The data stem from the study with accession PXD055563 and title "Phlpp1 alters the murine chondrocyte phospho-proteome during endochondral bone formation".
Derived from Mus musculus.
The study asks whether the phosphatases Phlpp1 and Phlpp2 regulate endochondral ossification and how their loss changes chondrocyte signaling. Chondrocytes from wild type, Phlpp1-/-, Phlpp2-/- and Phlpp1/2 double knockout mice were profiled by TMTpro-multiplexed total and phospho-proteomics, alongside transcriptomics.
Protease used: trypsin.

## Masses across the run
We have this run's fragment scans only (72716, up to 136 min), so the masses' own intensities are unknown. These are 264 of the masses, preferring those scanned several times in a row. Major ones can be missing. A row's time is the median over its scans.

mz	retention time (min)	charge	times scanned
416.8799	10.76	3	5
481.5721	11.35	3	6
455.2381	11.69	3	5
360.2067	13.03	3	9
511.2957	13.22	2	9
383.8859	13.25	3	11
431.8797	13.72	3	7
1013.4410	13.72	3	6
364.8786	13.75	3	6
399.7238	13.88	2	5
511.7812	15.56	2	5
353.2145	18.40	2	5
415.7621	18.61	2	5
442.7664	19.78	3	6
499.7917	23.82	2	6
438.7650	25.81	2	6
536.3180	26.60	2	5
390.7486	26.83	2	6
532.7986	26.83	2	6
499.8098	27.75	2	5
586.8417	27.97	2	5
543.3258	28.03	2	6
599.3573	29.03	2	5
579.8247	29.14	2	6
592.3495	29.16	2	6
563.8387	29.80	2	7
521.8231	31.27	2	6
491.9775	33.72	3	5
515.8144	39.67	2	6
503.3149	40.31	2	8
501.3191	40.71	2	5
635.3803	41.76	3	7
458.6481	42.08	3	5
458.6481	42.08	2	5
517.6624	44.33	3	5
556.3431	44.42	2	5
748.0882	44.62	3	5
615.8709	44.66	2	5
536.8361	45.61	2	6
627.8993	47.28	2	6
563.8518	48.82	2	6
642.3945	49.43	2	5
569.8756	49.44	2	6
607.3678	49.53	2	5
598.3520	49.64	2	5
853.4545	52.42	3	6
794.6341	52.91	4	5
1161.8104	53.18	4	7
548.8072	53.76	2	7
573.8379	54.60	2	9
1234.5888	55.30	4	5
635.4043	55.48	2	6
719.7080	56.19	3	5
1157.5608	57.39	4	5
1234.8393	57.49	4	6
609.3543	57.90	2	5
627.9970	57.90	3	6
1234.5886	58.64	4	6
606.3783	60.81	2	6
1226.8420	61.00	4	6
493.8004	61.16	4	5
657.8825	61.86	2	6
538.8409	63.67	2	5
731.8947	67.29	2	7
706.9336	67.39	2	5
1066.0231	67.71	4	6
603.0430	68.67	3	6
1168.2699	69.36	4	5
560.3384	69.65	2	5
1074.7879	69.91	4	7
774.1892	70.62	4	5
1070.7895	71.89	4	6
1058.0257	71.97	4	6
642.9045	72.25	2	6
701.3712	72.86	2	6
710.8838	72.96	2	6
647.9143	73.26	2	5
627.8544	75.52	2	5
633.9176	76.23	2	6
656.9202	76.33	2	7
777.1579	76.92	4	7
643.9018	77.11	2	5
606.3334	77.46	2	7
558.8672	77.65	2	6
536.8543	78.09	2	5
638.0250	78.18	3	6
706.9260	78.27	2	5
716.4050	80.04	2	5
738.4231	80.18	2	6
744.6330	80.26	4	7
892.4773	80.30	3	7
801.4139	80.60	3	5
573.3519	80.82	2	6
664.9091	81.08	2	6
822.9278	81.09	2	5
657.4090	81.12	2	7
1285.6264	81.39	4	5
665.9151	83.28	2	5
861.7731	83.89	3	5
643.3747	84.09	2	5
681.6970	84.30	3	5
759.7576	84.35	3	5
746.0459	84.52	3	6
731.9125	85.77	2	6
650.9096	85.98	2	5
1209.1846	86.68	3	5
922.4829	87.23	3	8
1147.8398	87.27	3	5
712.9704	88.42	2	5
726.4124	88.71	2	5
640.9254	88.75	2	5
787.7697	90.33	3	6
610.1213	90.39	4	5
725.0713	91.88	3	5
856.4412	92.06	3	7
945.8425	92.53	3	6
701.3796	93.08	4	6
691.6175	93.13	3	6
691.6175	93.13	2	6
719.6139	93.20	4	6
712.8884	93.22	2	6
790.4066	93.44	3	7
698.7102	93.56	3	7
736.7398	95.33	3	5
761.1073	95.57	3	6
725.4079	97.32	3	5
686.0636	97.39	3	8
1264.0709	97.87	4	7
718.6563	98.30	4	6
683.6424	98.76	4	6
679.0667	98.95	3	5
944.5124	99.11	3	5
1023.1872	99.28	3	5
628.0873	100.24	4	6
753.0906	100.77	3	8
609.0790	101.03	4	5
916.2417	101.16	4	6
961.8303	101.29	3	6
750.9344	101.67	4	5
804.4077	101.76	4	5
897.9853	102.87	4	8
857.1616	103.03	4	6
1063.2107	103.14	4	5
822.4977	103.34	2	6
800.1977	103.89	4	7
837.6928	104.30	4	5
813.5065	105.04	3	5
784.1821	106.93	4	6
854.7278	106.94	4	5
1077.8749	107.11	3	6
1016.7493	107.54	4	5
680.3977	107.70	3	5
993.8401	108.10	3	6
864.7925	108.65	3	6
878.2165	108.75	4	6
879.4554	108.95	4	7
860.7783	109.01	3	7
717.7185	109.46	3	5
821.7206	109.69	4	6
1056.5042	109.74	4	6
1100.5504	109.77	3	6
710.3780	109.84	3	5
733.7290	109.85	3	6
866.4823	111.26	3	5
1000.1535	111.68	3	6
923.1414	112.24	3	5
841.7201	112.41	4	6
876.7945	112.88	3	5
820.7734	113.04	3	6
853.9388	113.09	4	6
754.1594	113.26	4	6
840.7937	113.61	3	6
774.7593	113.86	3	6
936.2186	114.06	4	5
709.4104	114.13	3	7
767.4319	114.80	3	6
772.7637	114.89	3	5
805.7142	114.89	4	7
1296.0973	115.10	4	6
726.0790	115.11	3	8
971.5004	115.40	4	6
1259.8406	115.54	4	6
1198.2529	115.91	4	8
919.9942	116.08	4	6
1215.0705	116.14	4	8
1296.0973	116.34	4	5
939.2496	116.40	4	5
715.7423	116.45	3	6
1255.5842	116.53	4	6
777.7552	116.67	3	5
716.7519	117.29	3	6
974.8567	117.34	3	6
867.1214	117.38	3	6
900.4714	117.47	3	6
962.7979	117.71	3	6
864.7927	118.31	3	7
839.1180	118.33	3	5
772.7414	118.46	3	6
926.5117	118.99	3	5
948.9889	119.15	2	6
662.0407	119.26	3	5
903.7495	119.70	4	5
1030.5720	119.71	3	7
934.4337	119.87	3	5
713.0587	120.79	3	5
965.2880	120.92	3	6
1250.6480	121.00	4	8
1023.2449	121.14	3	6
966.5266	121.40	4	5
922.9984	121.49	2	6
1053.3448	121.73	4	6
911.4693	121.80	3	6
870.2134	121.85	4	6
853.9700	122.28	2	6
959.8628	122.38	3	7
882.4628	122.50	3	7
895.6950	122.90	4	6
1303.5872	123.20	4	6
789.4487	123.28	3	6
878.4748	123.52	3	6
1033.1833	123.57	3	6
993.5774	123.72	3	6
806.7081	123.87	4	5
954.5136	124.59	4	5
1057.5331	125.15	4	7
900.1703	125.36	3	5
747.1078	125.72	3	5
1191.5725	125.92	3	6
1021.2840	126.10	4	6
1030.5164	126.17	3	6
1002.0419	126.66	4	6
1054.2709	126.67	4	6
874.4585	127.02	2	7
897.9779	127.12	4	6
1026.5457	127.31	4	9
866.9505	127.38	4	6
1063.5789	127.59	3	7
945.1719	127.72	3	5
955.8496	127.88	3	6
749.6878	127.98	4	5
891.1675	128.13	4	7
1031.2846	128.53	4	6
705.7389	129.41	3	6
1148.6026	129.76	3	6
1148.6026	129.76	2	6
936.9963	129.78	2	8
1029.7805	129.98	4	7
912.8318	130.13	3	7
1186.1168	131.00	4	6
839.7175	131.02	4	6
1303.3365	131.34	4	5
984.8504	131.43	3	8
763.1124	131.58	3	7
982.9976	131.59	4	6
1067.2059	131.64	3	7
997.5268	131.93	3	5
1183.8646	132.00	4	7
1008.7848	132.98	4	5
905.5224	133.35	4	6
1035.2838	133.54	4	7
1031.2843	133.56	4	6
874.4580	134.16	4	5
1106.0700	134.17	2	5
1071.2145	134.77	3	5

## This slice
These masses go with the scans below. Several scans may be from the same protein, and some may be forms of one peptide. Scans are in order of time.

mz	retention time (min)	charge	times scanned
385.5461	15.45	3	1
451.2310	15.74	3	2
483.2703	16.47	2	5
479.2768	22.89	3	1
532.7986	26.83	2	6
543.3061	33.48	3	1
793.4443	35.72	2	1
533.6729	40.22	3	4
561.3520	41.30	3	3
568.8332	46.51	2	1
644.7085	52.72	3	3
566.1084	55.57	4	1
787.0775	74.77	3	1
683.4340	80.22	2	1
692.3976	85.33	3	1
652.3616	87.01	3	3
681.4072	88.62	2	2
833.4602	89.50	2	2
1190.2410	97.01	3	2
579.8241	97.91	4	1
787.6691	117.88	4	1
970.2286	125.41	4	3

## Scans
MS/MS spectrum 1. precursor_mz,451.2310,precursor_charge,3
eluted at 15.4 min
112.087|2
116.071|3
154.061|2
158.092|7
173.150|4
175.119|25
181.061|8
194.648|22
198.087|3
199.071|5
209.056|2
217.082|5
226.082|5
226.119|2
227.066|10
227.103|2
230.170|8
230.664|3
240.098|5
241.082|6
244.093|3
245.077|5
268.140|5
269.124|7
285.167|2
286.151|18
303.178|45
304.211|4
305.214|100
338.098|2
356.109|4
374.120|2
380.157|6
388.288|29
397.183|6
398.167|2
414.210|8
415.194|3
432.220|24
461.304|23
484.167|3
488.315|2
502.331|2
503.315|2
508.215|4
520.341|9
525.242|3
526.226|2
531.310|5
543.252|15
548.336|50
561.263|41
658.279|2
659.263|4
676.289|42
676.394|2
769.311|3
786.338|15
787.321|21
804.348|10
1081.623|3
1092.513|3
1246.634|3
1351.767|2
Interpretation: DK(tmtpro)QDEEQR, probability 99%
Source protein: Calreticulin (Calr, P14211)
Labelled peaks: 305.214 is intact tag, 548.336 is b2+, 303.178 is y2+, 676.289 is y5+, 561.263 is y4+, 175.119 is y1+, 432.220 is y3+, 787.321 is y6-NH3+, 286.151 is y2-NH3+, 543.252 is y4-H2O+, 786.338 is y6-H2O+, 227.066 is int DE-H2O, 804.348 is y6+, 520.341 is a2+, 414.210 is y3-H2O+, 158.092 is y1-NH3+, 245.077 is int DE, 531.310 is b2-NH3+, 217.082 is int DE-CO, 659.263 is y5-NH3+, 356.109 is int DEE-H2O, 244.093 is int QD, 415.194 is y3-NH3+, 285.167 is y2-H2O+, 374.120 is int DEE, 676.394 is b3+, 658.279 is y5-H2O+, 112.087 is imm R-NH3

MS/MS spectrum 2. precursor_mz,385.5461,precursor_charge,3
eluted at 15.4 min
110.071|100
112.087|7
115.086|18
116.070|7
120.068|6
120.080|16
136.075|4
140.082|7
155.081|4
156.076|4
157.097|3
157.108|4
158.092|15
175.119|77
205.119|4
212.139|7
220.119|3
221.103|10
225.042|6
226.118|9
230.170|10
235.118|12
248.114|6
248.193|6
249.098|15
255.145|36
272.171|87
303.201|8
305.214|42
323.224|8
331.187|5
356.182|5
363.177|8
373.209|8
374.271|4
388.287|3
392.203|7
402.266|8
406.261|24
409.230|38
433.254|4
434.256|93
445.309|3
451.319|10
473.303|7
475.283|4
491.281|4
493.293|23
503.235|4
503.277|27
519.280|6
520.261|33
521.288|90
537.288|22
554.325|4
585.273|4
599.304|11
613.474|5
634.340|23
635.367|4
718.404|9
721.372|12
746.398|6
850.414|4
Interpretation: (tmtpro)-ESPQHPR, probability 99%
Source protein: Pleckstrin homology domain-containing family O member 2 (Plekho2, Q8K124)
Labelled peaks: 110.071 is imm H, 434.256 is b1+, 521.288 is b2+, 272.171 is y2+, 175.119 is y1+, 305.214 is intact tag, 409.230 is y3+, 255.145 is y2-NH3+, 520.261 is y4-NH3+, 503.277 is b2-H2O+, 406.261 is a1+, 493.293 is a2+, 634.340 is y5+, 537.288 is y4+, 158.092 is y1-NH3+, 721.372 is y6+, 235.118 is int HP, 226.118 is int PQ, 718.404 is a4+, 363.177 is int PQH, 392.203 is y3-NH3+, 112.087 is imm R-NH3, 746.398 is b4+, 519.280 is y4-H2O+, 205.119 is y3++, 157.108 is y1-H2O+

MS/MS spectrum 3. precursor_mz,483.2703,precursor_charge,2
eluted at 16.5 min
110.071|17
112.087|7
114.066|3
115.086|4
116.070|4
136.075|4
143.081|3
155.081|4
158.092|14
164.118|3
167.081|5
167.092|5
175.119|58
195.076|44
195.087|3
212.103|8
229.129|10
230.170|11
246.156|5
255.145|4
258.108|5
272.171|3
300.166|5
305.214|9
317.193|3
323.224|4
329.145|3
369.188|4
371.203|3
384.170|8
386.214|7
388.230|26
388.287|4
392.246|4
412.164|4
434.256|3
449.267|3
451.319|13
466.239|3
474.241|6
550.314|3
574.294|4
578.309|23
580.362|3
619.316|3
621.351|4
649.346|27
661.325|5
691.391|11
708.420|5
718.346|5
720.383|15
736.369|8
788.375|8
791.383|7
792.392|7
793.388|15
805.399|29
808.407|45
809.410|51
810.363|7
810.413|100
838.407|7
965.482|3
Interpretation: (tmtpro)-SGEAAAR, probability 99%
Source protein: Copine-1 (Cpne1, Q8C166)
Labelled peaks: 175.119 is y1+, 649.346 is b4+, 388.230 is y4+, 578.309 is b3+, 720.383 is b5+, 158.092 is y1-NH3+, 229.129 is y2-NH3+, 305.214 is intact tag, 112.087 is imm R-NH3, 300.166 is y3-NH3+, 246.156 is y2+, 258.108 is int GEA, 574.294 is y6+, 621.351 is a4+, 392.246 is b1+, 371.203 is y4-NH3+, 550.314 is a3+, 329.145 is int GEAA, 317.193 is y3+, 449.267 is b2+

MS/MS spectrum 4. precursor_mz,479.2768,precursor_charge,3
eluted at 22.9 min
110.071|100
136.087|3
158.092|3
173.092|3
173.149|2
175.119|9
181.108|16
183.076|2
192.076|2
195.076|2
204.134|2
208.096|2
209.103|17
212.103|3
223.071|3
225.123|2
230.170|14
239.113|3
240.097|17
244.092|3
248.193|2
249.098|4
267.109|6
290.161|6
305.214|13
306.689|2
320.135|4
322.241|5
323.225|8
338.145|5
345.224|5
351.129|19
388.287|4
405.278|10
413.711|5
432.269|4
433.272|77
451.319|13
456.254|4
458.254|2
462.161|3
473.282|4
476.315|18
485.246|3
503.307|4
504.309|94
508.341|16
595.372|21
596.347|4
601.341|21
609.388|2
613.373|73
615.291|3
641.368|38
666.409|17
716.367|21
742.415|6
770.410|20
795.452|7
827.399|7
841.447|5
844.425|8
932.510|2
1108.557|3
Interpretation: (tmtpro)-QAHEASGK(tmtpro), probability 99%
Source protein: Argininosuccinate lyase (Asl, Q91YI0)
Labelled peaks: 110.071 is imm H, 504.309 is b2+, 433.272 is b1+, 613.373 is a3+, 641.368 is b3+, 595.372 is y3+, 770.410 is b4+, 476.315 is a2+, 666.409 is y4+, 209.103 is int AH, 508.341 is y2+, 181.108 is int AH-CO, 305.214 is intact tag, 451.319 is y1+, 405.278 is a1+, 795.452 is y5+, 742.415 is a4+, 267.109 is int HE, 841.447 is b5+, 338.145 is int AHE, 320.135 is int AHE-H2O, 249.098 is int HE-H2O, 239.113 is int HE-CO, 932.510 is y6+

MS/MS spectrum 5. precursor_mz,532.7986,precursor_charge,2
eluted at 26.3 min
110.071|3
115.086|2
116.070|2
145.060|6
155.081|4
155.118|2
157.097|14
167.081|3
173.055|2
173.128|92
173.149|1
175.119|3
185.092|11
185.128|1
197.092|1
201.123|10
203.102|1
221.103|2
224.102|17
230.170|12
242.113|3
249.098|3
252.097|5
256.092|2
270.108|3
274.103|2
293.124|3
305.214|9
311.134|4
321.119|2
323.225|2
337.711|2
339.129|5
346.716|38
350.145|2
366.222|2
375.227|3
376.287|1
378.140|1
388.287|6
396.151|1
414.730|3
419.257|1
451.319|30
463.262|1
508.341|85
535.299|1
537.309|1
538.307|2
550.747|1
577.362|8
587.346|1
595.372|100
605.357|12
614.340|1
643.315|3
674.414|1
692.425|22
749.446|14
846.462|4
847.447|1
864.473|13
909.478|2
Interpretation: no peptide assigned

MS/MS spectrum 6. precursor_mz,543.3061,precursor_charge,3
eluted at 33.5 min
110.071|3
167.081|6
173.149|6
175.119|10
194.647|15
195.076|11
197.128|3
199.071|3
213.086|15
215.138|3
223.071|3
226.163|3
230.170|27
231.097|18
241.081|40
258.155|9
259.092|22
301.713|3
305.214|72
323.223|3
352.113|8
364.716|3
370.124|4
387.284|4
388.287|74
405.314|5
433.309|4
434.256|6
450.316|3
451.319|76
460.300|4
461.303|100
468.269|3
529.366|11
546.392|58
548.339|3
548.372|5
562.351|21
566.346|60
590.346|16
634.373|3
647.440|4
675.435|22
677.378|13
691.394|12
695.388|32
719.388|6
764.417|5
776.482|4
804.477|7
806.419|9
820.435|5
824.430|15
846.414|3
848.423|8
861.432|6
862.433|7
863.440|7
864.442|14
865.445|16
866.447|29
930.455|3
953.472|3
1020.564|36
Interpretation: LK(tmtpro)EEEEDK(tmtpro), probability 99%
Source protein: Calreticulin (Calr, P14211)
Labelled peaks: 451.319 is y1+, 305.214 is intact tag, 566.346 is y2+, 546.392 is b2+, 695.388 is y3+, 675.435 is b3+, 824.430 is y4+, 677.378 is y3-H2O+, 691.394 is int K(tmtpro)EE, 529.366 is b2-NH3+, 806.419 is y4-H2O+, 804.477 is b4+, 820.435 is int K(tmtpro)EEE, 647.440 is a3+, 433.309 is y1-H2O+, 776.482 is a4+, 548.339 is y2-H2O+, 226.163 is y1++, 953.472 is y5+

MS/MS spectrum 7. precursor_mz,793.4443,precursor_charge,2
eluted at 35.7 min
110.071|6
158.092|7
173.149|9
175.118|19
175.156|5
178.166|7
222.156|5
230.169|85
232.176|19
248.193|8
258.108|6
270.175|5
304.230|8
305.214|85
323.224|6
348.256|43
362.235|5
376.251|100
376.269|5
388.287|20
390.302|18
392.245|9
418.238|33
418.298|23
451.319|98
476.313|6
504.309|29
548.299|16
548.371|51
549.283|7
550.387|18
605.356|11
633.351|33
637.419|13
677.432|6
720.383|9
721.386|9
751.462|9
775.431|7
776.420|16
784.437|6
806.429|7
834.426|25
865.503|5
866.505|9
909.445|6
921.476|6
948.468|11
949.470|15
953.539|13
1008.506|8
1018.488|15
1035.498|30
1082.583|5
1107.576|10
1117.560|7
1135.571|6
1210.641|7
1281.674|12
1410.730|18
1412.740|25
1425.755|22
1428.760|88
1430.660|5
Interpretation: (tmtpro)-AQESNNSVK(tmtpro) via the M+1 peak, probability 99%
Source protein: Activating signal cointegrator 1 (Trip4, Q9QXN3)
Labelled peaks: 376.251 is b1+, 451.319 is y1+, 305.214 is intact tag, 348.256 is a1+, 633.351 is b3+, 1035.498 is b7+, 504.309 is b2+, 834.426 is b5+, 550.387 is y2+, 949.470 is b6+ M+1, 637.419 is y3+, 948.468 is b6+, 605.356 is a3+, 751.462 is y4+, 721.386 is b4+ M+1, 866.505 is y5+ M+1, 720.383 is b4+, 806.429 is a5+, 784.437 is parent-NH3++, 476.313 is a2+, 865.503 is y5+

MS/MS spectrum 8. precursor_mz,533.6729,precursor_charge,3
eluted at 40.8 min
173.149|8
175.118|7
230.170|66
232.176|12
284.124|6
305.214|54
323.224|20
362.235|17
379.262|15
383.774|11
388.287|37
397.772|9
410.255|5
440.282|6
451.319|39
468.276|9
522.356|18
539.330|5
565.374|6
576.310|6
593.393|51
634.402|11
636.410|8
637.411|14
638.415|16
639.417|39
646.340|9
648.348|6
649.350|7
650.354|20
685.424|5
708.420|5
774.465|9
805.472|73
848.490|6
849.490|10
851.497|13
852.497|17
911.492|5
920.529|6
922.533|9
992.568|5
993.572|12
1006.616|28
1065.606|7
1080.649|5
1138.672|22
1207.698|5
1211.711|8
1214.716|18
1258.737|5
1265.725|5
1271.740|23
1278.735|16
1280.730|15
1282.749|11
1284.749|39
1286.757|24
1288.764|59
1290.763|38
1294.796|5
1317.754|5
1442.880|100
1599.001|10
Interpretation: (tmtpro)-GK(tmtpro)PDAAK(tmtpro), probability 99%
Source protein: High mobility group protein B1 (Hmgb1, P63158)
Labelled peaks: 805.472 is y5+, 305.214 is intact tag, 593.393 is y3+, 451.319 is y1+, 1006.616 is b4+, 522.356 is y2+, 362.235 is b1+, 1599.001 is parent+, 397.772 is b2++, 284.124 is int PDA, 708.420 is y4+, 539.330 is b5++

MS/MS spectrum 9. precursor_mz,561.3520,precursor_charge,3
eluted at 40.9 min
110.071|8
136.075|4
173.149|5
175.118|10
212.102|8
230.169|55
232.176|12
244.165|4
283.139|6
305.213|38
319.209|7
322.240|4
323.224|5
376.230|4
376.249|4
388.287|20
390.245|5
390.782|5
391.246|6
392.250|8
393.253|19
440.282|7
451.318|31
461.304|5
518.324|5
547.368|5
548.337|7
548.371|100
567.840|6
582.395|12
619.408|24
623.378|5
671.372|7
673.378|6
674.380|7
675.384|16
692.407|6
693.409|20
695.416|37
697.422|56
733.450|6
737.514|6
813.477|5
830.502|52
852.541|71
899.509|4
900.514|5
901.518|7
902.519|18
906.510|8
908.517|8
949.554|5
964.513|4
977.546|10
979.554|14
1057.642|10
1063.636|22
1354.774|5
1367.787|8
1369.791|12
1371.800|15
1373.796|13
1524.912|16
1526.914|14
Interpretation: (tmtpro)-K(tmtpro)DPNAPK(tmtpro), probability 99%
Source protein: High mobility group protein B1 (Hmgb1, P63158) (or a close relative)
Labelled peaks: 548.371 is y2+, 852.541 is b2+, 830.502 is y5+, 305.213 is intact tag, 451.318 is y1+, 619.408 is y3+, 1063.636 is b4+, 737.514 is b1+, 283.139 is int PNA, 567.840 is b5++, 733.450 is y4+, 813.477 is y5-NH3+

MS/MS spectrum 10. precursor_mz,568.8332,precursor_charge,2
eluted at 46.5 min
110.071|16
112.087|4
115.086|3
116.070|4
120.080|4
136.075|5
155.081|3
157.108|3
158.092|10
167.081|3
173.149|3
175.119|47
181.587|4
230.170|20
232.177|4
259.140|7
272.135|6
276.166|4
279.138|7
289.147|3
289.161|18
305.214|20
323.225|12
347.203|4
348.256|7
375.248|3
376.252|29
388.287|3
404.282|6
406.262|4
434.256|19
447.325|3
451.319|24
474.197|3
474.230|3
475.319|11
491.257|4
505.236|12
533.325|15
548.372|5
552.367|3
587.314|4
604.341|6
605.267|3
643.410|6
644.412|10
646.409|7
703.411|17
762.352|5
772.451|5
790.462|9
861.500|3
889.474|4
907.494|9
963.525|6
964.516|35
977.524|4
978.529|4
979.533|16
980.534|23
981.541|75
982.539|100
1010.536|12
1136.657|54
Interpretation: (tmtpro)-Q(deam)VLGSATR, probability 99%
Source protein: UDP-N-acetylhexosamine pyrophosphorylase (Uap1, Q91YN5)
Labelled peaks: 1136.657 is parent+, 175.119 is y1+, 305.214 is intact tag, 434.256 is b1+, 703.411 is y7+, 533.325 is b2+, 158.092 is y1-NH3+, 790.462 is b5+, 259.140 is y2-NH3+, 646.409 is b3+, 604.341 is y6+, 772.451 is b5-H2O+, 112.087 is imm R-NH3, 491.257 is y5+, 406.262 is a1+, 276.166 is y2+, 347.203 is y3+, 587.314 is y6-NH3+, 474.230 is y5-NH3+, 861.500 is b6+, 157.108 is y1-H2O+

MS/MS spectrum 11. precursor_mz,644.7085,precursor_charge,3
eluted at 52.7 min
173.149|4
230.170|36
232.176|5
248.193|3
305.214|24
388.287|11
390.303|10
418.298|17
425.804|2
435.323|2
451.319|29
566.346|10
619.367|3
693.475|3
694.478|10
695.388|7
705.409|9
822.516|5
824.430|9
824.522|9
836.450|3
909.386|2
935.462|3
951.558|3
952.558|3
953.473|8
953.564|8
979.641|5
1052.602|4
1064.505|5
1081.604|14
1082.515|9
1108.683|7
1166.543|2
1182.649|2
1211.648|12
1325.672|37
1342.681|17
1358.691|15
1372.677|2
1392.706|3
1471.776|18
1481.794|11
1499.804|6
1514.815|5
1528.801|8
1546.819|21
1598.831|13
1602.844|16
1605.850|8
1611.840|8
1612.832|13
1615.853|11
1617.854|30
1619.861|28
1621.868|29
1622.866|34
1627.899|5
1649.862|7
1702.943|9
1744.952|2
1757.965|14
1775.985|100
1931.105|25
Against scan 6, the neutral mass is about 304.21 Da heavier. Recurring here: that scan's y1+, y2+, y3+, y4+ and y5+. Shifted by that mass: scan 6's b3+ to 979.641, b4+ to 1108.683.
Interpretation: (tmtpro)-LK(tmtpro)EEEEDK(tmtpro), probability 99%
Source protein: Calreticulin (Calr, P14211)
Labelled peaks: 451.319 is y1+, 305.214 is intact tag, 418.298 is b1+, 1481.794 is b7+, 566.346 is y2+, 390.303 is a1+, 1082.515 is y6+, 824.430 is y4+, 953.473 is y5+, 695.388 is y3+, 1108.683 is b4+, 1064.505 is y6-H2O+, 979.641 is b3+, 1514.815 is y7+, 619.367 is b5++, 935.462 is y5-H2O+, 425.804 is b2++

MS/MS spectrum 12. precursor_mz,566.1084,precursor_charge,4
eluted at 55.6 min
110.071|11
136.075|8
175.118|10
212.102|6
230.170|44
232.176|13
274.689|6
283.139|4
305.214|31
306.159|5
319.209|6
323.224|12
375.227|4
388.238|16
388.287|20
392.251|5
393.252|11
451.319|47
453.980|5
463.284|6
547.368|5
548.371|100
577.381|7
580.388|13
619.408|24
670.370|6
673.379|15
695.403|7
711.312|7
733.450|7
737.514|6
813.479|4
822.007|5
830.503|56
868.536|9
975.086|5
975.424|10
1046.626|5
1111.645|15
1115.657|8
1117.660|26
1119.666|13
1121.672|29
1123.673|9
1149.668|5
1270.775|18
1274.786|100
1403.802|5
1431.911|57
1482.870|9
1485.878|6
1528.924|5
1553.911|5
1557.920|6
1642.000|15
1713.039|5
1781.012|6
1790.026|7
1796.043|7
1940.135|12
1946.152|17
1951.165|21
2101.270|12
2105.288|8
Relative to scan 9, this peptide measures about 579.37 Da heavier. The peaks in common include scan 9's b1+, y1+, y2+, y3+, y4+ and y5+. Shifted by that mass: scan 9's b2+ to 1431.911 (b4+ here).
Interpretation: (tmtpro)-K(tmtpro)FK(tmtpro)DPNAPK(tmtpro), probability 99%
Source protein: High mobility group protein B1 (Hmgb1, P63158)
Labelled peaks: 548.371 is y2+, 1431.911 is b4+, 830.503 is y5+, 451.319 is y1+, 305.214 is intact tag, 619.408 is y3+, 733.450 is y4+, 695.403 is int FK(tmtpro)D, 737.514 is b1+, 274.689 is y2++, 822.007 is b6++, 283.139 is int PNA, 813.479 is y5-NH3+

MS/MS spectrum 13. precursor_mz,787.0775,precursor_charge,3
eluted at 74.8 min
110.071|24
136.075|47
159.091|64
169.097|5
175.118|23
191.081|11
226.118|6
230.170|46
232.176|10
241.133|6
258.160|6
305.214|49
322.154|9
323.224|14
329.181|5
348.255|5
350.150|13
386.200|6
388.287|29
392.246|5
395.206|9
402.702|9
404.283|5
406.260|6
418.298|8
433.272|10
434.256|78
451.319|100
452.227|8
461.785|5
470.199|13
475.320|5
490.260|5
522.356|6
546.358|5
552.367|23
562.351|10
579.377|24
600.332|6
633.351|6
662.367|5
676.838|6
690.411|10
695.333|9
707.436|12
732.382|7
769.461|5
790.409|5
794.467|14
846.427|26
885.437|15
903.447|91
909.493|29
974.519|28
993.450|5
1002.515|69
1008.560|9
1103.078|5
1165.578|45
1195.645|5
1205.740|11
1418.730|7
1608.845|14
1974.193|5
Interpretation: (tmtpro)-EPSGGGGGVYWVDSQQK(tmtpro), probability 99%
Source protein: Exosome complex component RRP40 (Exosc3, Q7TQK4)
Labelled peaks: 451.319 is y1+, 903.447 is b8+, 434.256 is b1+, 1002.515 is b9+, 159.091 is imm W, 305.214 is intact tag, 136.075 is imm Y, 1165.578 is b10+, 909.493 is y5+, 974.519 is a9+, 846.427 is b7+, 579.377 is y2+, 885.437 is b8-H2O+, 794.467 is y4+, 350.150 is int YW, 707.436 is y3+, 562.351 is y2-NH3+, 690.411 is y3-NH3+, 322.154 is int YW-CO, 1008.560 is y6+, 732.382 is b5+, 406.260 is a1+, 600.332 is b3-H2O+

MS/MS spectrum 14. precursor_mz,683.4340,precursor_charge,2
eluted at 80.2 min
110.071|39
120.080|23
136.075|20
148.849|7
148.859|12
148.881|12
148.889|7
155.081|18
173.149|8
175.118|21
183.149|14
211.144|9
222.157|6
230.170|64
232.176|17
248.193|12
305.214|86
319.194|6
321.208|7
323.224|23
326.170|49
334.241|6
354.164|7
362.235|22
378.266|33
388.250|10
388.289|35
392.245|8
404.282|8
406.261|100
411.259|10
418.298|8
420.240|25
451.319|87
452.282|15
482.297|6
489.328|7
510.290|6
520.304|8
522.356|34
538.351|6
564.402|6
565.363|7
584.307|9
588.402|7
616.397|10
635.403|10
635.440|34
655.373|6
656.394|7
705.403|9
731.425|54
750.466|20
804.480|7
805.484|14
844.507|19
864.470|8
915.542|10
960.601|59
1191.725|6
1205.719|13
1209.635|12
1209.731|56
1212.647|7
Interpretation: (tmtpro)-TPLDLAK(tmtpro), probability 85%; (tmtpro)-TPLDIAK(tmtpro), probability 10%
Leucine and isoleucine cannot be told apart here.
Source protein: Activating signal cointegrator 1 (Trip4, Q9QXN3) (or a close relative)
Labelled peaks for the first candidate: 406.261 is b1+, 451.319 is y1+, 305.214 is intact tag, 960.601 is y6+, 731.425 is b4+, 326.170 is int PLD, 522.356 is y2+, 635.440 is y3+, 378.266 is a1+, 750.466 is y4+, 844.507 is b5+, 915.542 is b6+, 616.397 is b3+, 588.402 is a3+, 510.290 is int PLDLA

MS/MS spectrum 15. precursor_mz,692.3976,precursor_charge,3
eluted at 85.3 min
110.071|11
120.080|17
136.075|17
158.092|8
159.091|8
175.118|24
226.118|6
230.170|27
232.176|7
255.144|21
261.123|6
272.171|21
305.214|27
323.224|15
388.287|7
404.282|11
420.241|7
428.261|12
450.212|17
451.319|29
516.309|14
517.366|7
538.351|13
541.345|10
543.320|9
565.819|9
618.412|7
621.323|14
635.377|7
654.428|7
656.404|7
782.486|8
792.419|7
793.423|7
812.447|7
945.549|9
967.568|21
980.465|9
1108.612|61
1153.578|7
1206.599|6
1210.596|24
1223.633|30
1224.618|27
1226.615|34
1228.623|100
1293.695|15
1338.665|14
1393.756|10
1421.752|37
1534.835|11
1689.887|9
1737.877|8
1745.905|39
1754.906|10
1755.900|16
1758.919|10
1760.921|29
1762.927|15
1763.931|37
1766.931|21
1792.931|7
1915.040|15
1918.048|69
Interpretation: (tmtpro)-K(tmtpro)DDYYQILGVPR, probability 99%
Source protein: DnaJ homolog subfamily A member 3, mitochondrial (Dnaja3, Q99M87)
Labelled peaks: 1108.612 is y9+, 1421.752 is b6+, 1223.633 is y10+, 305.214 is intact tag, 175.118 is y1+, 255.144 is y2-NH3+, 272.171 is y2+, 967.568 is b3+, 136.075 is imm Y, 1293.695 is b5+, 1338.665 is y11+, 428.261 is y4+, 1534.835 is b7+, 541.345 is y5+, 1393.756 is a6+, 945.549 is y8+, 565.819 is b4++, 782.486 is y7+, 158.092 is y1-NH3+, 654.428 is y6+

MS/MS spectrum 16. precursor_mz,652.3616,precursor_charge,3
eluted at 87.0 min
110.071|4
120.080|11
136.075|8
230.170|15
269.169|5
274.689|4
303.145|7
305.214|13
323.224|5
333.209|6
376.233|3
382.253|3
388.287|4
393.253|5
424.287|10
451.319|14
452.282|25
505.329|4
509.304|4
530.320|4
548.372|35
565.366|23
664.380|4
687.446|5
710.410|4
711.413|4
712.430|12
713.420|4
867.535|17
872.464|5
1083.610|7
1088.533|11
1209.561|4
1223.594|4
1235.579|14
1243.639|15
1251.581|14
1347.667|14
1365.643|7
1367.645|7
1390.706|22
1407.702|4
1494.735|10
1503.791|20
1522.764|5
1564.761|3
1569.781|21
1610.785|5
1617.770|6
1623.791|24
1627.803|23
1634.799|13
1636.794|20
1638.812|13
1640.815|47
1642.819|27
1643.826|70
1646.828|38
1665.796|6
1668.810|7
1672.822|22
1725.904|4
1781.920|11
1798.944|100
Interpretation: (tmtpro)-FLFC(cam)SEYRPK(tmtpro), probability 99%
Source protein: High mobility group protein B1 (Hmgb1, P63158)
Labelled peaks: 548.372 is y2+, 452.282 is b1+, 565.366 is b2+, 1390.706 is y8+, 1503.791 is y9+, 867.535 is y4+, 1243.639 is y7+, 451.319 is y1+, 305.214 is intact tag, 712.430 is b3+, 1088.533 is b6+, 120.080 is imm F, 424.287 is a1+, 136.075 is imm Y, 1083.610 is y6+, 687.446 is y3-NH3+, 872.464 is b4+, 274.689 is y2++, 1407.702 is b8+

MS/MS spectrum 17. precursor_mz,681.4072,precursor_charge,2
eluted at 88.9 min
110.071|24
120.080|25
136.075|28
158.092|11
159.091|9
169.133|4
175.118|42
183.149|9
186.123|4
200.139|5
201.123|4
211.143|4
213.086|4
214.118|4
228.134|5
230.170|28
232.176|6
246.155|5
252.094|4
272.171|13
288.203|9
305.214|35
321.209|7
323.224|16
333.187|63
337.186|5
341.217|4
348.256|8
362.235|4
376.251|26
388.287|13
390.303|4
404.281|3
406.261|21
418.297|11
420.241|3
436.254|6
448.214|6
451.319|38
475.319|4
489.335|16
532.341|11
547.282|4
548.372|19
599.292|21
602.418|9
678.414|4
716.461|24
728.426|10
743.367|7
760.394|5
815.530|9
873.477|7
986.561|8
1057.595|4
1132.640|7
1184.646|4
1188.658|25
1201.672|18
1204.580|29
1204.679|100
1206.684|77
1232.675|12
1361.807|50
Interpretation: (tmtpro)-ALLNVVDSAR, probability 99%
Source protein: 5'-3' exonuclease PLD3 (Pld3, O35405)
Labelled peaks: 333.187 is y3+, 1361.807 is parent+, 175.118 is y1+, 305.214 is intact tag, 376.251 is b1+, 716.461 is b4+, 489.335 is b2+, 158.092 is y1-NH3+, 602.418 is b3+, 815.530 is b5+, 348.256 is a1+, 986.561 is y9+, 743.367 is y7-NH3+, 873.477 is y8+, 448.214 is y4+, 246.155 is y2+, 760.394 is y7+, 547.282 is y5+, 341.217 is int LLN

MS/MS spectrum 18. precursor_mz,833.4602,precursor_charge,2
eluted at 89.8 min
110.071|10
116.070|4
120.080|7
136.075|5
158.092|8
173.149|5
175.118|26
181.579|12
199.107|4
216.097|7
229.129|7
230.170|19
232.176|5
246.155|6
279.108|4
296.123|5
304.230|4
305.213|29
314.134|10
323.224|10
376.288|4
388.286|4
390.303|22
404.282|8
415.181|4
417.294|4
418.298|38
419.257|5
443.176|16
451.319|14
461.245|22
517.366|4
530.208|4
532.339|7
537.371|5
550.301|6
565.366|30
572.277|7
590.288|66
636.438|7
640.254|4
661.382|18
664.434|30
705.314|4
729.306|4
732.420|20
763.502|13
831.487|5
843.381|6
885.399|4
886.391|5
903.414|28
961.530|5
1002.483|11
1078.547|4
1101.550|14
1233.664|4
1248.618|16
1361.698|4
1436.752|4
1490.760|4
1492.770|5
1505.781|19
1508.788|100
Interpretation: (tmtpro)-LFVVPTDESQAR, probability 99%
Source protein: 5'-3' exonuclease PLD3 (Pld3, O35405)
Labelled peaks: 590.288 is y5+, 418.298 is b1+, 565.366 is b2+, 664.434 is b3+, 305.213 is intact tag, 903.414 is y8+, 175.118 is y1+, 390.303 is a1+, 461.245 is y4+, 1248.618 is y11+, 443.176 is int PTDE, 1101.550 is y10+, 763.502 is b4+, 1002.483 is y9+, 314.134 is int PTD, 158.092 is y1-NH3+, 229.129 is y2-NH3+, 120.080 is imm F, 572.277 is y5-H2O+, 216.097 is int SQ, 636.438 is a3+, 246.155 is y2+, 296.123 is int PTD-H2O, 537.371 is a2+, 886.391 is y8-NH3+, 705.314 is y6+, 530.208 is int PTDES, 885.399 is y8-H2O+, 199.107 is int PT

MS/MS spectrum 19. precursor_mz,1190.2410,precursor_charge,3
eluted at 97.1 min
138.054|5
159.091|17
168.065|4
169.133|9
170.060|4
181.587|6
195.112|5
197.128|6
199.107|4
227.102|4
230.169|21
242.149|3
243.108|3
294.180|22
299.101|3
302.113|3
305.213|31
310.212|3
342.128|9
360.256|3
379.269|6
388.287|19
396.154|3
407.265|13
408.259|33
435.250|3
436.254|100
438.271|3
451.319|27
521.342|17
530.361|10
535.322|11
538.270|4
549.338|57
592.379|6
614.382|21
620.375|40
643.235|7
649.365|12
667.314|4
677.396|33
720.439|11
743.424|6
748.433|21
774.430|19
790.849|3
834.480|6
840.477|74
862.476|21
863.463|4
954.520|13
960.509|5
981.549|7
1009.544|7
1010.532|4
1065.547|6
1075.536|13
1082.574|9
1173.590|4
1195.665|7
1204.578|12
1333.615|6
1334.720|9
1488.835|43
Interpretation: K(tmtpro)PEDWDEEMDGEWEPPVIQNPEYK(tmtpro), probability 95%
Source protein: Calreticulin (Calr, P14211)
Labelled peaks: 840.477 is y4+, 1488.835 is y10+, 305.213 is intact tag, 451.319 is y1+, 294.180 is int PPV, 614.382 is y2+, 774.430 is b4+, 159.091 is imm W, 407.265 is int PPVI, 954.520 is y5+, 1075.536 is b6+, 1204.578 is b7+, 649.365 is int PPVIQN, 535.322 is int PPVIQ, 530.361 is b2+, 1082.574 is y6+, 342.128 is int PED, 643.235 is int PEDWD, 1195.665 is y7+, 743.424 is y3+, 1333.615 is b8+, 1065.547 is y6-NH3+, 960.509 is b5+, 667.314 is b8++, 538.270 is b6++, 310.212 is int PVI, 438.271 is int PVIQ

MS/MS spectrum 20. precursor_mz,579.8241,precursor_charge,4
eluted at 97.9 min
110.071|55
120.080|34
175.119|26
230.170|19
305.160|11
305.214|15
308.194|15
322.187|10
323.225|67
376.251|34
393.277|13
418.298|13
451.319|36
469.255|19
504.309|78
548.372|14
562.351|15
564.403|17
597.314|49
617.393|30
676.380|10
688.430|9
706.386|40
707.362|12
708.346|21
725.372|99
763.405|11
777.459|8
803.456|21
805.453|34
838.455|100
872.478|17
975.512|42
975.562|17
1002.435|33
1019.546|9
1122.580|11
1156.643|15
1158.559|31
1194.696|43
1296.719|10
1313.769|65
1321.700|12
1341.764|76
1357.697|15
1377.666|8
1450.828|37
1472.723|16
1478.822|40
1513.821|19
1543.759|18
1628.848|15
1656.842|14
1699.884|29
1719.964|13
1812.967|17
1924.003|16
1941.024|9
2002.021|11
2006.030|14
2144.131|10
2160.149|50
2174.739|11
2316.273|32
Interpretation: none found

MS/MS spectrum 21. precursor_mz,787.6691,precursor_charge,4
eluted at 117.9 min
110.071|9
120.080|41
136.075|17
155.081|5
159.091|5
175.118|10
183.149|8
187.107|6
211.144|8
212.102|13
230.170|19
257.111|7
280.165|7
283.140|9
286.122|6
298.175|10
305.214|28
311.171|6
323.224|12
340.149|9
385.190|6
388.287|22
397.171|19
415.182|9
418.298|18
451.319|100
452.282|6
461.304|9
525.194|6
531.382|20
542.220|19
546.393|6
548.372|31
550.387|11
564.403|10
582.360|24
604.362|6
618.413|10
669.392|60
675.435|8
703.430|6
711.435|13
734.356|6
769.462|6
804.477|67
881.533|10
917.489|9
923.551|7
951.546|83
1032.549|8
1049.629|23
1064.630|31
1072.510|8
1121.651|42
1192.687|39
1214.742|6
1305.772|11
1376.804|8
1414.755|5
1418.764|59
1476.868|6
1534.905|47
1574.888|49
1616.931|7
Interpretation: (tmtpro)-LISGEFIGALAM(ox)SEPNAGSDVVSMK(tmtpro), probability 99%
Source protein: Isovaleryl-CoA dehydrogenase, mitochondrial (Ivd, Q9JHI5)
Labelled peaks: 451.319 is y1+, 951.546 is b6+, 804.477 is b5+, 669.392 is y3+, 1121.651 is b8+, 120.080 is imm F, 1192.687 is b9+, 1064.630 is b7+, 305.214 is intact tag, 582.360 is y2+, 531.382 is b2+, 542.220 is int PNAGSD, 418.298 is b1+, 212.102 is int PN, 1305.772 is b10+, 618.413 is b3+, 283.140 is int PNA, 675.435 is b4+, 1376.804 is b11+, 923.551 is a6+, 187.107 is int VS

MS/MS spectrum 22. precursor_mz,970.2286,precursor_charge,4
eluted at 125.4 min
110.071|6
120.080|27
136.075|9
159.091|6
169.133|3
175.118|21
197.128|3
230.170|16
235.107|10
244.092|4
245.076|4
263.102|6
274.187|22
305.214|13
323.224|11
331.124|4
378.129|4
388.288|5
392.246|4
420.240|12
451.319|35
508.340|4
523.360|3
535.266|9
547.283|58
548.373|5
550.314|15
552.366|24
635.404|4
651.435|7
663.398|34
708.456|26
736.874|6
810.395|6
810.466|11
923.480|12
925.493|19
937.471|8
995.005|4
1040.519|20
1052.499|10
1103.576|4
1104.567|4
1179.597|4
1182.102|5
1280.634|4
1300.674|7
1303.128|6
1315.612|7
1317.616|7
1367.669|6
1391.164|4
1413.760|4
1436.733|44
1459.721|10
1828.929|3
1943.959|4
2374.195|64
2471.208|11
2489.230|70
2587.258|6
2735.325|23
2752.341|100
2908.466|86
Interpretation: (tmtpro)-SGTIFDN(deam)FLITNDEAYAEEFGNETWGVTK(tmtpro), probability 90%
Source protein: Calreticulin (Calr, P14211)
Labelled peaks: 451.319 is y1+, 663.398 is b4+, 120.080 is imm F, 708.456 is y4+, 552.366 is y2+, 1040.519 is b7+, 925.493 is b6+, 550.314 is b3+, 305.214 is intact tag, 810.466 is b5+, 136.075 is imm Y, 1300.674 is b9+, 651.435 is y3+, 159.091 is imm W, 378.129 is int FDN(deam), 1943.959 is b15+, 635.404 is a4+, 1413.760 is b10+, 392.246 is b1+, 331.124 is int TND

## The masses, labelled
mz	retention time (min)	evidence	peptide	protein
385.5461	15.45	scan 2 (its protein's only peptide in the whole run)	(tmtpro)-ESPQHPR	Plekho2 (rests on one peptide)
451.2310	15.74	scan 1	DK(tmtpro)QDEEQR	Calr
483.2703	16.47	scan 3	(tmtpro)-SGEAAAR	Cpne1
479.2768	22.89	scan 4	(tmtpro)-QAHEASGK(tmtpro)	Asl
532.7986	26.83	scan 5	unlabelled	-
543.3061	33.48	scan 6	LK(tmtpro)EEEEDK(tmtpro)	Calr
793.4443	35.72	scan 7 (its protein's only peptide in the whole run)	(tmtpro)-AQESNNSVK(tmtpro) via the M+1 peak	Trip4 (rests on one peptide)
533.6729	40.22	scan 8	(tmtpro)-GK(tmtpro)PDAAK(tmtpro)	Hmgb1
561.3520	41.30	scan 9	(tmtpro)-K(tmtpro)DPNAPK(tmtpro)	Hmgb1 (or a close relative)
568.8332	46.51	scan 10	(tmtpro)-Q(deam)VLGSATR	Uap1
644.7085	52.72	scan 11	(tmtpro)-LK(tmtpro)EEEEDK(tmtpro)	Calr
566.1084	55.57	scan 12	(tmtpro)-K(tmtpro)FK(tmtpro)DPNAPK(tmtpro)	Hmgb1
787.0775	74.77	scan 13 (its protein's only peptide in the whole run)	(tmtpro)-EPSGGGGGVYWVDSQQK(tmtpro)	Exosc3 (rests on one peptide)
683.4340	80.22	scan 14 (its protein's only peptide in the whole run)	(tmtpro)-TPLDLAK(tmtpro)	Trip4 (or a close relative) (rests on one peptide)
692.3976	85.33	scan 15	(tmtpro)-K(tmtpro)DDYYQILGVPR	Dnaja3
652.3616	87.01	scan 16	(tmtpro)-FLFC(cam)SEYRPK(tmtpro)	Hmgb1
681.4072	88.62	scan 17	(tmtpro)-ALLNVVDSAR	Pld3
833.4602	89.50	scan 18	(tmtpro)-LFVVPTDESQAR	Pld3
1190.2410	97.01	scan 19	K(tmtpro)PEDWDEEMDGEWEPPVIQNPEYK(tmtpro)	Calr
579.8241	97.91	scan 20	unlabelled	-
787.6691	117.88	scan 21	(tmtpro)-LISGEFIGALAM(ox)SEPNAGSDVVSMK(tmtpro)	Ivd
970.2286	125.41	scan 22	(tmtpro)-SGTIFDN(deam)FLITNDEAYAEEFGNETWGVTK(tmtpro)	Calr

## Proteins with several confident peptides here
- Scans 1, 6, 11, 19 and 22: 4 peptides of Calreticulin (Calr, P14211). These scans cover residues 249-272, 323-351 and 359-374 of its 416 residues.
- Scans 7 and 14: 2 peptides of Activating signal cointegrator 1 (Trip4, Q9QXN3). These scans cover residues 129-144 of its 581 residues. 1 of the peptides could also come from a close relative.
- Scans 8, 9, 12 and 16: 4 peptides of High mobility group protein B1 (Hmgb1, P63158). These scans cover residues 88-96, 103-112 and 166-172 of its 215 residues. 1 of the peptides could also come from a close relative.
- Scans 17 and 18: 2 peptides of 5'-3' exonuclease PLD3 (Pld3, O35405). These scans cover residues 308-317 and 395-406 of its 488 residues.